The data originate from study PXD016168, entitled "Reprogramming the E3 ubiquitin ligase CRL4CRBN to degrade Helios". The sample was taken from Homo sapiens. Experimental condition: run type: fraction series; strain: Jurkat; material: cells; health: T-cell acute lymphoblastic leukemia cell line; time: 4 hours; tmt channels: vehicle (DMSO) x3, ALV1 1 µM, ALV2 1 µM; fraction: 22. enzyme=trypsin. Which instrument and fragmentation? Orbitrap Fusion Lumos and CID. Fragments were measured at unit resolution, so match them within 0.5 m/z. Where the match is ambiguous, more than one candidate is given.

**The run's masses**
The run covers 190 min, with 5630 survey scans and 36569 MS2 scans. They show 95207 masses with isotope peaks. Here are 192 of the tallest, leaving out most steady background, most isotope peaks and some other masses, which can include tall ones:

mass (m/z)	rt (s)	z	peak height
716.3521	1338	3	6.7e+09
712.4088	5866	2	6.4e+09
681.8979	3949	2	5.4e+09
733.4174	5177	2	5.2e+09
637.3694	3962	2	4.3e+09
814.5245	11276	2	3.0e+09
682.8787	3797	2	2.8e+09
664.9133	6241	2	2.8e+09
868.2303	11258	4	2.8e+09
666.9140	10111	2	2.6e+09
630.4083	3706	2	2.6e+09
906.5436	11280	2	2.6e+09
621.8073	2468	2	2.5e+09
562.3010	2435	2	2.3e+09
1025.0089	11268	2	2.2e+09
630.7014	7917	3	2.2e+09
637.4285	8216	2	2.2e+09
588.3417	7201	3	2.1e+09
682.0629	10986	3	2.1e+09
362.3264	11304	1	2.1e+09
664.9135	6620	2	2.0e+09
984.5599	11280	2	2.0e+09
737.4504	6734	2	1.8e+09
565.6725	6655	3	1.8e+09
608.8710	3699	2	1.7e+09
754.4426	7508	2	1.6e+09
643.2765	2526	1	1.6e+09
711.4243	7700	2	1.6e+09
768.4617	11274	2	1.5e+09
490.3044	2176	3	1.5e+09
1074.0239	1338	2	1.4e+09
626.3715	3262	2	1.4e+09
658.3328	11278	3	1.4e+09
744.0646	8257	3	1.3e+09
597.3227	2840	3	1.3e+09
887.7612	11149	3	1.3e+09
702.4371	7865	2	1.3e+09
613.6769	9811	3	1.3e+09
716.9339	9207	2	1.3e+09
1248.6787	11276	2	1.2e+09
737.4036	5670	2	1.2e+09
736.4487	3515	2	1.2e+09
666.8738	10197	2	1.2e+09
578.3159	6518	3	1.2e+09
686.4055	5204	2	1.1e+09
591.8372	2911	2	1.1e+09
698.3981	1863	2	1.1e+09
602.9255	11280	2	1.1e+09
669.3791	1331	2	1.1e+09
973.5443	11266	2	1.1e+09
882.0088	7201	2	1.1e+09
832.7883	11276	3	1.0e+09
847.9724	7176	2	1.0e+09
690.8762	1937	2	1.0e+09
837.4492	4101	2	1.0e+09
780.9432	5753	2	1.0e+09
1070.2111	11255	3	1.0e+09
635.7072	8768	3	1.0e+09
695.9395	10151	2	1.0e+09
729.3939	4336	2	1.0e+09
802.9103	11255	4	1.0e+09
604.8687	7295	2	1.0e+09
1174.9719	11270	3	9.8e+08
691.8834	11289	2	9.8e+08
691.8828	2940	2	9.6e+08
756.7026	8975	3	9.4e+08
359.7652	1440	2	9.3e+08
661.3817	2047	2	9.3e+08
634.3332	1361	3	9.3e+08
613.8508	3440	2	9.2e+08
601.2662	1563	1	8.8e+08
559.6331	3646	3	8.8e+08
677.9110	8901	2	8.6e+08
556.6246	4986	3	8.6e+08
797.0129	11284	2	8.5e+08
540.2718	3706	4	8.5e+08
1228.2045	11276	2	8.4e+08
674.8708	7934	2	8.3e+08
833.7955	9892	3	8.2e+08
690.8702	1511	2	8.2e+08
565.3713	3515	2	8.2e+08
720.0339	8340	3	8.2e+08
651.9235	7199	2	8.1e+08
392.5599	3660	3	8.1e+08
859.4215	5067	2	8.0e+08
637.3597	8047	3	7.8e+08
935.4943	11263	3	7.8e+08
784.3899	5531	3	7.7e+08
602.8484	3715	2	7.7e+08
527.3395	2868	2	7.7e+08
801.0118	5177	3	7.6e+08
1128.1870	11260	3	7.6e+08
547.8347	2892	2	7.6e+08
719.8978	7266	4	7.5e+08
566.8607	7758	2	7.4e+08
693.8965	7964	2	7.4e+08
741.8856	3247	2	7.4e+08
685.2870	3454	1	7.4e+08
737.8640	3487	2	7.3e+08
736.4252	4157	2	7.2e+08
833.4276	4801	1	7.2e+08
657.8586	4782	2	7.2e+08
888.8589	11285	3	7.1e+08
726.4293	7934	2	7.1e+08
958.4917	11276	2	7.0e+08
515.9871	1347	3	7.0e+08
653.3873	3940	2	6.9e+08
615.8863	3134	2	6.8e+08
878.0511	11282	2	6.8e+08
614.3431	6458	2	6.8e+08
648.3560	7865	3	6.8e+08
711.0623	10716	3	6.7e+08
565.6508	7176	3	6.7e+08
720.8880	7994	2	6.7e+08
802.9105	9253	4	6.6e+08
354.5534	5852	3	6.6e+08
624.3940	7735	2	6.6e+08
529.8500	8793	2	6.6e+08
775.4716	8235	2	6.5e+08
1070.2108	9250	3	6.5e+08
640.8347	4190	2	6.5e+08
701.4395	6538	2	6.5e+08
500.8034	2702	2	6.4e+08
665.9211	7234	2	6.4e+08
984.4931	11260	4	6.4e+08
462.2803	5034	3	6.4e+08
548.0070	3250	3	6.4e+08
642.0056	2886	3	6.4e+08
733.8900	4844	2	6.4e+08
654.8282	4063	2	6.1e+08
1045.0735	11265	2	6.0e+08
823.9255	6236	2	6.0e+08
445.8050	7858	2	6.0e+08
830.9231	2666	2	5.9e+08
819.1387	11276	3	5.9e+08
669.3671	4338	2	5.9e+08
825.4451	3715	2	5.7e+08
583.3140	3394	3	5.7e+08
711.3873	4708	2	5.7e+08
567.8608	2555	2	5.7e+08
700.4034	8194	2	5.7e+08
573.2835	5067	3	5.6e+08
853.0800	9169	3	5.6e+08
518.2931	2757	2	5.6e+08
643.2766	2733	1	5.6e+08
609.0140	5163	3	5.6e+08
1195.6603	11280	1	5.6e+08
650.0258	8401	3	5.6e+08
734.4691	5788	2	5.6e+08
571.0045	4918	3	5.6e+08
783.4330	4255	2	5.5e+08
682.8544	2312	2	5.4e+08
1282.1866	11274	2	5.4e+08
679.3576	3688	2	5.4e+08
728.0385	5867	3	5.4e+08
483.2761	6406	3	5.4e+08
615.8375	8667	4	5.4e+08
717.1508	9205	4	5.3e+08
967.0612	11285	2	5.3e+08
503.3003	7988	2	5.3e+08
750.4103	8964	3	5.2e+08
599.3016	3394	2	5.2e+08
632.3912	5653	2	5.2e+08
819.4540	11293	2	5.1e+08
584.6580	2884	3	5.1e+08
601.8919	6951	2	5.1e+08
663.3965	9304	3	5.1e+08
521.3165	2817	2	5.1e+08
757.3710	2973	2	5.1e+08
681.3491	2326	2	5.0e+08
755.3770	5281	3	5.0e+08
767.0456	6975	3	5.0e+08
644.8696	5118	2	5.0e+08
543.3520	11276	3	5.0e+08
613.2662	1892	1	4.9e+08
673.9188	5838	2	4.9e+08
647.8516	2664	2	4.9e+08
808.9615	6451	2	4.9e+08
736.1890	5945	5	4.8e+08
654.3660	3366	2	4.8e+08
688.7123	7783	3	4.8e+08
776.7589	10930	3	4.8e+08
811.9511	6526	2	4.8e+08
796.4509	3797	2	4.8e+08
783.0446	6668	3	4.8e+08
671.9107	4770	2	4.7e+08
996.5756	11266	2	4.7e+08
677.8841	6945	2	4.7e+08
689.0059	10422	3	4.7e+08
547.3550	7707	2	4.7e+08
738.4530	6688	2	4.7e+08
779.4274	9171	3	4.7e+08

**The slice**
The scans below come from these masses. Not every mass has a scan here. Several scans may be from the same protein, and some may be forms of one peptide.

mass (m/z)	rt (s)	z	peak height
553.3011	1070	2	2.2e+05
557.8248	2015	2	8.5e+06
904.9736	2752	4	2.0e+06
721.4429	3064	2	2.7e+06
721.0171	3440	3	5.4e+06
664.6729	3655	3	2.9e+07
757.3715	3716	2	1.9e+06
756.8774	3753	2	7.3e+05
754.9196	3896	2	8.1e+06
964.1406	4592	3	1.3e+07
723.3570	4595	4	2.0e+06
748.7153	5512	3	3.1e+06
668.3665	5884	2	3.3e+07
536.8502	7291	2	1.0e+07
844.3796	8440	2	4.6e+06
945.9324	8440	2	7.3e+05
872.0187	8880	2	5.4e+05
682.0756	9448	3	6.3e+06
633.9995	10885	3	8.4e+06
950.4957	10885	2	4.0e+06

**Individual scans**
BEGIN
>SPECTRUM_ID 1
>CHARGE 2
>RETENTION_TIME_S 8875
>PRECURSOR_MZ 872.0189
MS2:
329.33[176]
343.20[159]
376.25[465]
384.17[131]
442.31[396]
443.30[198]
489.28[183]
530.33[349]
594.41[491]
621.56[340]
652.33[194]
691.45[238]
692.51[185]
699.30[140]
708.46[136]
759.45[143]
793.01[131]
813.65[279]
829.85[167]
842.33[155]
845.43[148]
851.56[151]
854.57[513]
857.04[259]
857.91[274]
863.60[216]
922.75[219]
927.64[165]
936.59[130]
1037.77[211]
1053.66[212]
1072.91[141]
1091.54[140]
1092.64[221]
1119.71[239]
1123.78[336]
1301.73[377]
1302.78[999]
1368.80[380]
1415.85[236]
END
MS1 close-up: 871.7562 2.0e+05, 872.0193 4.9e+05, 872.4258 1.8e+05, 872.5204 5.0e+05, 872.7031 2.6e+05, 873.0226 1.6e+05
Candidates, best first:
- [TMT6plex]-VLPLGVEDTVDK[TMT6plex], 90%
Protein: Bromodomain and PHD finger-containing protein 3 (BRPF3, Q9ULD4)
Fragment annotation: 376.25 (y1), 442.31 (b2), 1301.73 (y10), 691.45 (y4 or b5-H2O), 652.33 (b4), 329.33 (b1), 1091.54 (y8)

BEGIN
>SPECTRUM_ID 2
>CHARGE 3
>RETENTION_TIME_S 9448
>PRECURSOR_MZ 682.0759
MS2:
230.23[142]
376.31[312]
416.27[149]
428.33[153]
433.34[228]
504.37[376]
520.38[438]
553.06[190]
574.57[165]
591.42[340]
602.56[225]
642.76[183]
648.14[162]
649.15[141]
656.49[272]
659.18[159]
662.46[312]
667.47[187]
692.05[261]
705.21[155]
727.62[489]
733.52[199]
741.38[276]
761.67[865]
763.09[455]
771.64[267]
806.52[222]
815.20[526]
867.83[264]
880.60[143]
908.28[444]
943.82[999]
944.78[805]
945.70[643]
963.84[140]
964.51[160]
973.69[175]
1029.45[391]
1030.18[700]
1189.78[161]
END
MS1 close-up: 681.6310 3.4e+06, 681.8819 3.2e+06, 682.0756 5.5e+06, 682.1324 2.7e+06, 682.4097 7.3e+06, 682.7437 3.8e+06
Candidates, best first:
- [TMT6plex]-WSPVRPLVFAAASGK[TMT6plex], 99%
Protein: Cytoplasmic dynein 2 intermediate chain 2 (DYNC2I2, Q96EX3)
Fragment annotation: 815.20 (y14 2+), 727.62 (b11 2+), 763.09 (b12 2+), 520.38 (y3), 591.42 (y4), 376.31 (y1), 662.46 (y5), 656.49 (b9 2+), 771.64 (y13 2+), 692.05 (b10 2+), 433.34 (y2), 733.52 (y6), 1189.78 (y10), 428.33 (b5 2+), 416.27 (b1), 880.60 (y7)

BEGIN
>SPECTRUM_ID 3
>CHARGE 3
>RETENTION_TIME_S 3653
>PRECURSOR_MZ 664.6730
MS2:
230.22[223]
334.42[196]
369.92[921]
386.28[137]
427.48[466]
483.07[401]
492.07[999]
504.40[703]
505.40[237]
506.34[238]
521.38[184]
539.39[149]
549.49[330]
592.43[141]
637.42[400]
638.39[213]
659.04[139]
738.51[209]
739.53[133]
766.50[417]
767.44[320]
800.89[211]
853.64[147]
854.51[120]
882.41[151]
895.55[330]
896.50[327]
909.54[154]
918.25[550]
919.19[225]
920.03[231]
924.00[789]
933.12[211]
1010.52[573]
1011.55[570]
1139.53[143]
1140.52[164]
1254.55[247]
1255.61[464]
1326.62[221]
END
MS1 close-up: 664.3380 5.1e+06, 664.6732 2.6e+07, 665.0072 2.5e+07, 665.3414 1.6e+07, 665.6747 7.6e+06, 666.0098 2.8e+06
Candidates, best first:
- [TMT6plex]-IN[Deamidated]HTASENEEFNK[TMT6plex], 20%
- [TMT6plex]-INHTASEN[Deamidated]EEFNK[TMT6plex], 5%
These differ only in where the modification sits.
Protein: Sentrin-specific protease 6 (SENP6, Q9GZR1), if the peptide is right
Fragment annotation for the leading candidate: 492.07 (b7 2+), 427.48 (b6 2+), 766.50 (y4), 637.42 (y3), 549.49 (b8 2+), 895.55 (y5), 638.39 (y3 M+1), 659.04 (parent-H2O 3+)

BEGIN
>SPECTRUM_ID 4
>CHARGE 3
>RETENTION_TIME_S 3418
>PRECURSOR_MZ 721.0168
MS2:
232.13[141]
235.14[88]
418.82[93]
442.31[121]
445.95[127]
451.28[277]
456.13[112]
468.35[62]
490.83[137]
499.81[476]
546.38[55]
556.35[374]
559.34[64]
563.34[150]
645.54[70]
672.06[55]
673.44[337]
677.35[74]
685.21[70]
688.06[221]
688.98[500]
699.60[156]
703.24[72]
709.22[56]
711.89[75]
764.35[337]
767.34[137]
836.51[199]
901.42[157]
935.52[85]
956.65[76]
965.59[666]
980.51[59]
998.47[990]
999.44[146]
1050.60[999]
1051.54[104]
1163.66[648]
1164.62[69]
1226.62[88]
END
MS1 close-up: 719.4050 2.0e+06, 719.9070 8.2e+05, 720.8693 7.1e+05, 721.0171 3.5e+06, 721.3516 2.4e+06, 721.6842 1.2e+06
Candidates, best first:
- [TMT6plex]-SELNYVDIPHSNSEDGR, 99%
Protein: E3 ubiquitin-protein ligase SHPRH (SHPRH, Q149N8)
Fragment annotation: 1050.60 (b7), 998.47 (y9), 965.59 (b15 2+), 1163.66 (b8), 499.81 (y9 2+), 556.35 (y10 2+), 764.35 (y7), 673.44 (b4), 451.28 (y8 2+), 836.51 (b5), 901.42 (y8), 699.60 (b10 2+), 563.34 (y5), 999.44 (y9 M+1), 232.13 (y2), 490.83 (y9-H2O 2+), 442.31 (y8-H2O 2+), 1051.54 (b7 M+1), 418.82 (b5 2+), 1226.62 (y11), 935.52 (b6), 956.65 (b15-H2O 2+), 677.35 (y6), 1164.62 (b8 M+1), 559.34 (b3), 468.35 (b6 2+), 980.51 (y9-H2O), 546.38 (y5-NH3)

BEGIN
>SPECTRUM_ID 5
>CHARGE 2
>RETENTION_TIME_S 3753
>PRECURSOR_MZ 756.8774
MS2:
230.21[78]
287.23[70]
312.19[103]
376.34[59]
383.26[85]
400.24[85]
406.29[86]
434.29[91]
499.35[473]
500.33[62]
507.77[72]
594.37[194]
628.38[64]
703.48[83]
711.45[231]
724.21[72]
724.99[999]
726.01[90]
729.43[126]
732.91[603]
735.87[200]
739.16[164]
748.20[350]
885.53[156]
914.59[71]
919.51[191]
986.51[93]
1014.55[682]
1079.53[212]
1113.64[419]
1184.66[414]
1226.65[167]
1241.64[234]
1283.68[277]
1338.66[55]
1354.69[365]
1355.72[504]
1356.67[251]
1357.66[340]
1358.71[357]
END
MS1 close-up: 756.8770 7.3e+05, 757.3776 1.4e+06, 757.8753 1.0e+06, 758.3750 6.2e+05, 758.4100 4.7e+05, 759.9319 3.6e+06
Candidates, best first:
- [TMT6plex]-GFC[Carbamidomethyl]YQEVAGPR, 99%
Protein: Zinc finger protein 446 (ZNF446, Q9NWS9)
Fragment annotation: 1014.55 (b6), 499.35 (y5), 1113.64 (b7), 1184.66 (b8), 748.20 (parent-H2O 2+), 1241.64 (b9), 1079.53 (y9), 594.37 (b3), 919.51 (y8), 1226.65 (y10), 885.53 (b5), 729.43 (a4), 312.19 (y3-NH3), 986.51 (a6), 434.29 (b2), 406.29 (a2), 383.26 (y4-NH3), 400.24 (y4), 287.23 (b1), 628.38 (y6), 500.33 (y5 M+1), 1338.66 (b10)

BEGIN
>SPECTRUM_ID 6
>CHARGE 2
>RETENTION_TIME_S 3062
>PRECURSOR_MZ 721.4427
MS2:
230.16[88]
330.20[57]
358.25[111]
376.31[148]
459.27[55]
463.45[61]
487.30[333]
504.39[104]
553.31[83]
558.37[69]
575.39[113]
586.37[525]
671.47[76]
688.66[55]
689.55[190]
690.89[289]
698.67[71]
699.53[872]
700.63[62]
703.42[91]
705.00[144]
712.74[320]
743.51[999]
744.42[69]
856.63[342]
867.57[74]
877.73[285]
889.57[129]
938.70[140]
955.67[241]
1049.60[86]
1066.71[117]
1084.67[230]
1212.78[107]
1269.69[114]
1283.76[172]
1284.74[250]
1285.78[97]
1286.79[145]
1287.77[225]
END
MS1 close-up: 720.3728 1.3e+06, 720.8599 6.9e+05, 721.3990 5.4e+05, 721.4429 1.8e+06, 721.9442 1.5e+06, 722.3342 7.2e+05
Candidates, best first:
- [TMT6plex]-QEVLPAAQK[TMT6plex], 99%
Protein: Zinc finger protein 446 (ZNF446, Q9NWS9)
Fragment annotation: 743.51 (y5), 699.53 (b4), 586.37 (b3), 856.63 (y6), 487.30 (b2), 712.74 (parent-H2O 2+), 955.67 (y7), 1084.67 (y8), 376.31 (y1), 938.70 (b7), 1066.71 (b8 or y8-H2O), 575.39 (y3), 358.25 (b1), 504.39 (y2), 1049.60 (b8-NH3), 671.47 (a4), 867.57 (b6), 744.42 (y5 M+1), 700.63 (b4 M+1), 330.20 (a1), 459.27 (a2)

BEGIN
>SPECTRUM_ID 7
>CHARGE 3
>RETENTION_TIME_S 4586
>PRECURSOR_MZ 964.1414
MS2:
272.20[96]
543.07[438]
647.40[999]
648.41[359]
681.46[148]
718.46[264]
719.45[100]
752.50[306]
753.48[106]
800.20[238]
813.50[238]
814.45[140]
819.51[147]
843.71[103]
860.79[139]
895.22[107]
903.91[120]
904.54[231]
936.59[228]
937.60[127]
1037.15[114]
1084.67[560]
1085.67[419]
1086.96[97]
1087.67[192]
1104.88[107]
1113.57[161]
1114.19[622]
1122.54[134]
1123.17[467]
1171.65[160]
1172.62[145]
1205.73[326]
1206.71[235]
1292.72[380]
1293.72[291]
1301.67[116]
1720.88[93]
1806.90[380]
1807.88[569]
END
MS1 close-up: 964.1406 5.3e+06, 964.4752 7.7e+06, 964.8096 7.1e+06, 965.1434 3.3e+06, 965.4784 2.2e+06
Candidates, best first:
- [TMT6plex]-PGPAEAPSPTASPSGDASPPATAPYDPR, 90%
Protein: Zinc finger CCCH domain-containing protein 4 (ZC3H4, Q9UPT8)
Fragment annotation: 647.40 (y5), 1084.67 (y10), 543.07 (y10 2+), 1085.67 (y10 M+1), 1806.90 (b18), 1292.72 (b12), 648.41 (y5 M+1), 1205.73 (b11 or y25 2+), 752.50 (b6), 1293.72 (b12 M+1), 718.46 (y6), 800.20 (y16 2+), 936.59 (b8), 1113.57 (b23-H2O 2+), 1171.65 (y11), 681.46 (b5), 819.51 (y7), 1172.62 (y11 M+1), 860.79 (b17 2+), 1122.54 (b23 2+), 937.60 (b8 M+1), 903.91 (b18 2+), 895.22 (b18-H2O 2+), 753.48 (b6 M+1), 843.71 (y17 2+), 719.45 (y6 M+1), 1086.96 (b22 2+), 272.20 (y2)

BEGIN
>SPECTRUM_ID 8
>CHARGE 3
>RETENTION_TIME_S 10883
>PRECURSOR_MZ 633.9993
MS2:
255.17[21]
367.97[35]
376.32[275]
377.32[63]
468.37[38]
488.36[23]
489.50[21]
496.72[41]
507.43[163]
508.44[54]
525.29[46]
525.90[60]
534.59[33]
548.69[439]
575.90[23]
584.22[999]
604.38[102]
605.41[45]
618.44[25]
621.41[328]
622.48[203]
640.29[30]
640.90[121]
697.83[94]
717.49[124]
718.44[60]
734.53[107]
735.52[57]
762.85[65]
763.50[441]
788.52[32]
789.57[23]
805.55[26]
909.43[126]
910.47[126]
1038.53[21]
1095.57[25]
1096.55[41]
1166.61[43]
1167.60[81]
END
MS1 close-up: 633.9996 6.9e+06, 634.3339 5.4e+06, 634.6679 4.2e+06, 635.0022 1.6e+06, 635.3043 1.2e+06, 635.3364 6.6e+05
Candidates, best first:
- [TMT6plex]-WSDYQWAINMK[TMT6plex], 99%
Protein: Mediator of RNA polymerase II transcription subunit 24 (MED24, O75448)
Fragment annotation: 584.22 (b7 2+), 548.69 (b6 2+), 621.41 (y3), 376.32 (y1), 507.43 (y2), 909.43 (b5), 717.49 (y4-NH3), 734.53 (y4), 604.38 (y3-NH3), 697.83 (b9 2+), 762.85 (b10 2+), 377.32 (y1 M+1), 718.44 (y4-NH3 M+1), 735.52 (y4 M+1), 508.44 (y2 M+1), 605.41 (y3-NH3 M+1), 1166.61 (b7), 367.97 (y4 2+), 788.52 (y5-NH3), 640.29 (b8 2+), 805.55 (y5), 1095.57 (b6), 618.44 (b3)

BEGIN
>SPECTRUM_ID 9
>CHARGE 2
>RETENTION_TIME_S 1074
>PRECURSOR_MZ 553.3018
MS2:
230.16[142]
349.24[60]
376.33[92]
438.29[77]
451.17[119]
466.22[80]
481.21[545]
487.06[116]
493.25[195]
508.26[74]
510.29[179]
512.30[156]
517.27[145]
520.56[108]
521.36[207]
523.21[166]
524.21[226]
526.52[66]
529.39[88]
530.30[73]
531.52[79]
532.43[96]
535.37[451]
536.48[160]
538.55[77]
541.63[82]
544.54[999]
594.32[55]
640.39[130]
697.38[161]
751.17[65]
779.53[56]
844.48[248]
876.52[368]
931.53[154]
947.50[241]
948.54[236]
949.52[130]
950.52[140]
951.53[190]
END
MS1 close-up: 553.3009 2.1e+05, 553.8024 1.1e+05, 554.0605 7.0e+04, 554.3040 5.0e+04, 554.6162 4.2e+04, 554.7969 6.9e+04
Candidates, best first:
- [TMT6plex]-PGQQGFSR, 99%
Protein: Ena/VASP-like protein (EVL, Q9UI08)
Fragment annotation: 544.54 (parent-H2O 2+), 844.48 (b6), 697.38 (b5), 512.30 (b3), 931.53 (b7), 640.39 (b4), 466.22 (y4), 779.53 (y7), 594.32 (y5)

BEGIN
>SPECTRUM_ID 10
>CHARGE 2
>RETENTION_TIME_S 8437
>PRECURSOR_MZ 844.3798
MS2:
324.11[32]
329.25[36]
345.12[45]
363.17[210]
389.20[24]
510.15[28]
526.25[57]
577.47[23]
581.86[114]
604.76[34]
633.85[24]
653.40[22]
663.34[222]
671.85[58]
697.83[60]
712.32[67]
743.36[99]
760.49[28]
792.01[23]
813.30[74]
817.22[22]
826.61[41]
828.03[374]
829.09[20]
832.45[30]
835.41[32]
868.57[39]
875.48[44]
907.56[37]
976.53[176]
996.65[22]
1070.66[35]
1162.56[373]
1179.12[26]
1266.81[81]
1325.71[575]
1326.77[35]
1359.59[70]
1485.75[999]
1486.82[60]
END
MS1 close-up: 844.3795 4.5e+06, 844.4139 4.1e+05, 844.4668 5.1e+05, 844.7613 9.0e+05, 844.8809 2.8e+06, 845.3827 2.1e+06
Candidates, best first:
- [TMT6plex]-VPEEEYWYC[Carbamidomethyl]PS, 99%
Protein: E3 ubiquitin-protein ligase UHRF2 (UHRF2, Q96PU4)
Fragment annotation: 1485.75 (b9), 1325.71 (b8), 1162.56 (b7), 363.17 (y3), 976.53 (b6), 1359.59 (y10), 712.32 (y5), 1486.82 (b9 M+1), 526.25 (y4), 345.12 (y3-H2O), 875.48 (y6), 329.25 (b1), 1326.77 (b8 M+1), 835.41 (parent-H2O 2+)

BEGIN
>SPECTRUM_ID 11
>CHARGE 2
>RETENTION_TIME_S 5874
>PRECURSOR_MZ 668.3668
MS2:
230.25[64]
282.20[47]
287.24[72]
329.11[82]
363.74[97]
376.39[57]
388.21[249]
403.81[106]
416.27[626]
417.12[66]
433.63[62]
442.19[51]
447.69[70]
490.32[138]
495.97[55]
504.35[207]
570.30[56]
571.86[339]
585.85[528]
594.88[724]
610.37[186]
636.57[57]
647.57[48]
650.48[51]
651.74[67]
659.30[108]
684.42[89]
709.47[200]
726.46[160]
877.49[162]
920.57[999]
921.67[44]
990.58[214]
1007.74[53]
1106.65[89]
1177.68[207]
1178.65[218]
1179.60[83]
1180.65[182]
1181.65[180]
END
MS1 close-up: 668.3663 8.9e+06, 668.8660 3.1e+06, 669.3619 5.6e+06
Candidates, best first:
- [TMT6plex]-GEPGRPALYF, 99%
Protein: 5-hydroxymethyl-dUMP N-hydrolase (DNPH1, O43598)
Fragment annotation: 920.57 (y8), 416.27 (b2), 585.85 (b9 2+), 388.21 (a2), 990.58 (b8-NH3), 504.35 (b8 2+), 709.47 (b5-NH3), 610.37 (y5), 877.49 (b7-NH3), 726.46 (b5), 659.30 (parent-H2O 2+), 363.74 (b5 2+), 329.11 (y2), 287.24 (b1), 447.69 (b7 2+), 417.12 (b2 M+1), 570.30 (b4), 1007.74 (b8), 442.19 (y3), 921.67 (y8 M+1)

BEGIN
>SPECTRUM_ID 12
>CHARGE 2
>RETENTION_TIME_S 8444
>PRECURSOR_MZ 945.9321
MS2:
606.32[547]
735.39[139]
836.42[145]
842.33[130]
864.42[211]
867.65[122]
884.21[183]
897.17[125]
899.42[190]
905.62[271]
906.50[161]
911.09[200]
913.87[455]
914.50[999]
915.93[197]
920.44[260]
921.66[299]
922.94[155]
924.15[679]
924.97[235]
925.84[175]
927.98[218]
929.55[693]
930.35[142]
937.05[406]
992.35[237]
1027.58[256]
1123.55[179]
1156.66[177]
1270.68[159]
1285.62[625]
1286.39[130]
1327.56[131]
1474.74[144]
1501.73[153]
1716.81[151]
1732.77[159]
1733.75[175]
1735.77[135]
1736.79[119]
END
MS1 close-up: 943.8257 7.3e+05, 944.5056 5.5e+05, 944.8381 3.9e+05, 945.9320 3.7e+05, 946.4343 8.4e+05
Candidates, best first:
- [TMT6plex]-C[Carbamidomethyl]TDEEQMFGFIER, 99%
Protein: FAST kinase domain-containing protein 1, mitochondrial (FASTKD1, Q53R41)
Fragment annotation: 1285.62 (y10), 606.32 (b3), 937.05 (parent-H2O 2+), 1027.58 (y8), 992.35 (b6), 864.42 (b5), 899.42 (y7), 1123.55 (b7), 1156.66 (y9), 1270.68 (b8), 1501.73 (y12), 1716.81 (b12), 836.42 (a5), 1474.74 (b10), 735.39 (b4), 1327.56 (b9)

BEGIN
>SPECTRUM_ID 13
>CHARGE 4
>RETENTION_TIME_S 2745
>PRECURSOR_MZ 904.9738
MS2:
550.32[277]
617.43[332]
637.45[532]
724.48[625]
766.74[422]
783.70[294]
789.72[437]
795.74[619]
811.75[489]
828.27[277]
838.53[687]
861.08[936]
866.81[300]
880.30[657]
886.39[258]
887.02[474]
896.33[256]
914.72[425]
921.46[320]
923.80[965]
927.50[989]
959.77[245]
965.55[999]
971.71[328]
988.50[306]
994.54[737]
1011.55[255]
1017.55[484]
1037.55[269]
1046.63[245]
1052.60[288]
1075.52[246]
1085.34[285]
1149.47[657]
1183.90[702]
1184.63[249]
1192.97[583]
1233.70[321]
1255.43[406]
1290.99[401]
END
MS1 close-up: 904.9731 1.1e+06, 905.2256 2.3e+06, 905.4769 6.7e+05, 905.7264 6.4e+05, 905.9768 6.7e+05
Candidates, best first:
- [TMT6plex]-GGQVSLTVHGTQQVHSPPEQSPVQANSSSSK[TMT6plex], 99%
Protein: MHC class II regulatory factor RFX1 (RFX1, P22670)
Fragment annotation: 965.55 (b26 3+), 927.50 (b25 3+), 923.80 (b16 2+), 861.08 (b23 3+), 994.54 (b27 3+), 838.53 (y6), 880.30 (b15 2+), 1149.47 (b20 2+), 724.48 (y5), 795.74 (b21 3+), 1192.97 (b21 2+), 637.45 (y4), 811.75 (b14 2+), 766.74 (b20 3+), 1255.43 (y22 2+), 1290.99 (b23 2+), 617.43 (y10 2+), 971.71 (b8), 1233.70 (y10), 1052.60 (b29 3+), 1085.34 (b19 2+), 550.32 (y3), 1037.55 (y8), 886.39 (y15 2+), 1011.55 (b18-H2O 2+)

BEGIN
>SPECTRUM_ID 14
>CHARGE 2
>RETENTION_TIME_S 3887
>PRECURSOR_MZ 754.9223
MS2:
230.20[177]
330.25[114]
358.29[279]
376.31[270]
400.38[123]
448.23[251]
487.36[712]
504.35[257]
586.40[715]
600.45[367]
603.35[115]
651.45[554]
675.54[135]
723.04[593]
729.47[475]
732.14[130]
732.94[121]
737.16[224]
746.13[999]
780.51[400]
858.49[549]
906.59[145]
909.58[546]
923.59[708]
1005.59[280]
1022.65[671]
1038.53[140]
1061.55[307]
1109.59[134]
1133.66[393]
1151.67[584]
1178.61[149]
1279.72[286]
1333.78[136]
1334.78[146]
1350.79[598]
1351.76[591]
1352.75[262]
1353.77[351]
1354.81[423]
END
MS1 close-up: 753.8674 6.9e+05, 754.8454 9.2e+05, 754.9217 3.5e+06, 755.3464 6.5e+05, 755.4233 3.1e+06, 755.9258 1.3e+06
Candidates, best first:
- [TMT6plex]-QEIEEFQK[TMT6plex], 99%
Protein: Zinc finger-containing ubiquitin peptidase 1 (ZUP1, Q96AP4)
Fragment annotation: 746.13 (parent-H2O 2+), 487.36 (b2), 1022.65 (y6), 1151.67 (y7), 651.45 (y3), 858.49 (b5), 909.58 (y5), 729.47 (b4), 780.51 (y4), 1133.66 (b7), 600.45 (b3), 1005.59 (b6), 358.29 (b1), 376.31 (y1), 504.35 (y2), 330.25 (a1)

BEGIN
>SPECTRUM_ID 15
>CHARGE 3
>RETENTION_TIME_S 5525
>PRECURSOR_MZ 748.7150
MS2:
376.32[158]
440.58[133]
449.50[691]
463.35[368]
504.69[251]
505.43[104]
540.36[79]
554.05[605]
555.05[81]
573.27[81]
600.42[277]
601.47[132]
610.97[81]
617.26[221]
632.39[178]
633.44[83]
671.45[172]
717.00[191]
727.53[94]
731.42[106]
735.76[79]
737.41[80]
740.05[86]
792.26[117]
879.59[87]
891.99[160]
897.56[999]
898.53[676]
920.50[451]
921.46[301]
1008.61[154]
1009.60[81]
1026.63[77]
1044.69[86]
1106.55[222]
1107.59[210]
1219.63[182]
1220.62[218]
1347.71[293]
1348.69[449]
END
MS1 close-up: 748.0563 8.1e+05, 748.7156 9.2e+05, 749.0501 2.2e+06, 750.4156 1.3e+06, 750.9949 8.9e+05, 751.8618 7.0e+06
Candidates, best first:
- [TMT6plex]-ELC[Carbamidomethyl]C[Carbamidomethyl]QWLQPEAHSK[TMT6plex], 99%
Protein: Zinc finger protein 446 (ZNF446, Q9NWS9)
Fragment annotation: 897.56 (y6), 449.50 (y6 2+), 898.53 (y6 M+1), 554.05 (b6 2+), 920.50 (b5), 463.35 (y2), 921.46 (b5 M+1), 1347.71 (b8), 600.42 (y3), 1106.55 (b6), 1219.63 (b7), 632.39 (b3), 671.45 (y4), 376.32 (y1), 1008.61 (y7-NH3), 601.47 (y3 M+1), 792.26 (b4), 879.59 (y6-H2O), 633.44 (b3 M+1), 1009.60 (y7-NH3 M+1)

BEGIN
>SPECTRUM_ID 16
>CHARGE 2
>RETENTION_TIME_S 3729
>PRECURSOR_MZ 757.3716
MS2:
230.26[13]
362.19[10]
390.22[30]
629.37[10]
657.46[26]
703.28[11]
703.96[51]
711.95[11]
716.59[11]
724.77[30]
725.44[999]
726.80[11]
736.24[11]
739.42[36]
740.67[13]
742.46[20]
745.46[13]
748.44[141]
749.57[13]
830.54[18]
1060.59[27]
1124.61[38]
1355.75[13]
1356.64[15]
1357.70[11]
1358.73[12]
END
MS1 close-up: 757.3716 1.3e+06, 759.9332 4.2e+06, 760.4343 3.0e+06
Candidates, best first: unassigned

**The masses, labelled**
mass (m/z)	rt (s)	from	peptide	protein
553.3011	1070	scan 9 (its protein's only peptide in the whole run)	[TMT6plex]-PGQQGFSR	EVL (rests on one peptide)
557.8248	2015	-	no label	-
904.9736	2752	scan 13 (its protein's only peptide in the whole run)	[TMT6plex]-GGQVSLTVHGTQQVHSPPEQSPVQANSSSSK[TMT6plex]	RFX1 (rests on one peptide)
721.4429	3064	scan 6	[TMT6plex]-QEVLPAAQK[TMT6plex]	ZNF446
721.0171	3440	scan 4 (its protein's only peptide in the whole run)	[TMT6plex]-SELNYVDIPHSNSEDGR	SHPRH (rests on one peptide)
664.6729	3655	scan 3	[TMT6plex]-IN[Deamidated]HTASENEEFNK[TMT6plex] (only a guess)	SENP6, if the peptide is right
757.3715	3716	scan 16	no label	-
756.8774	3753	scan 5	[TMT6plex]-GFC[Carbamidomethyl]YQEVAGPR	ZNF446
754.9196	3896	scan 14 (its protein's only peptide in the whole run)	[TMT6plex]-QEIEEFQK[TMT6plex]	ZUP1 (rests on one peptide)
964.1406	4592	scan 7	[TMT6plex]-PGPAEAPSPTASPSGDASPPATAPYDPR	ZC3H4
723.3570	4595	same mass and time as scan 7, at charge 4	[TMT6plex]-PGPAEAPSPTASPSGDASPPATAPYDPR	ZC3H4
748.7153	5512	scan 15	[TMT6plex]-ELC[Carbamidomethyl]C[Carbamidomethyl]QWLQPEAHSK[TMT6plex]	ZNF446
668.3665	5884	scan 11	[TMT6plex]-GEPGRPALYF	DNPH1
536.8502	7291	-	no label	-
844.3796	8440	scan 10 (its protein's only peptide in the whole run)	[TMT6plex]-VPEEEYWYC[Carbamidomethyl]PS	UHRF2 (rests on one peptide)
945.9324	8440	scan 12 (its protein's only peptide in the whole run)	[TMT6plex]-C[Carbamidomethyl]TDEEQMFGFIER	FASTKD1 (rests on one peptide)
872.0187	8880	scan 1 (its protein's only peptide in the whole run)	[TMT6plex]-VLPLGVEDTVDK[TMT6plex]	BRPF3 (rests on one peptide)
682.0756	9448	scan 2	[TMT6plex]-WSPVRPLVFAAASGK[TMT6plex]	DYNC2I2
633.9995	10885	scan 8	[TMT6plex]-WSDYQWAINMK[TMT6plex]	MED24
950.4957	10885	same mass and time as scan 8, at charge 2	[TMT6plex]-WSDYQWAINMK[TMT6plex]	MED24

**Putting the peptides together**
- Scans 5, 6 and 15: 3 peptides of Zinc finger protein 446 (ZNF446, Q9NWS9). These scans cover residues 31-41, 49-62 and 122-130 of its 450 residues.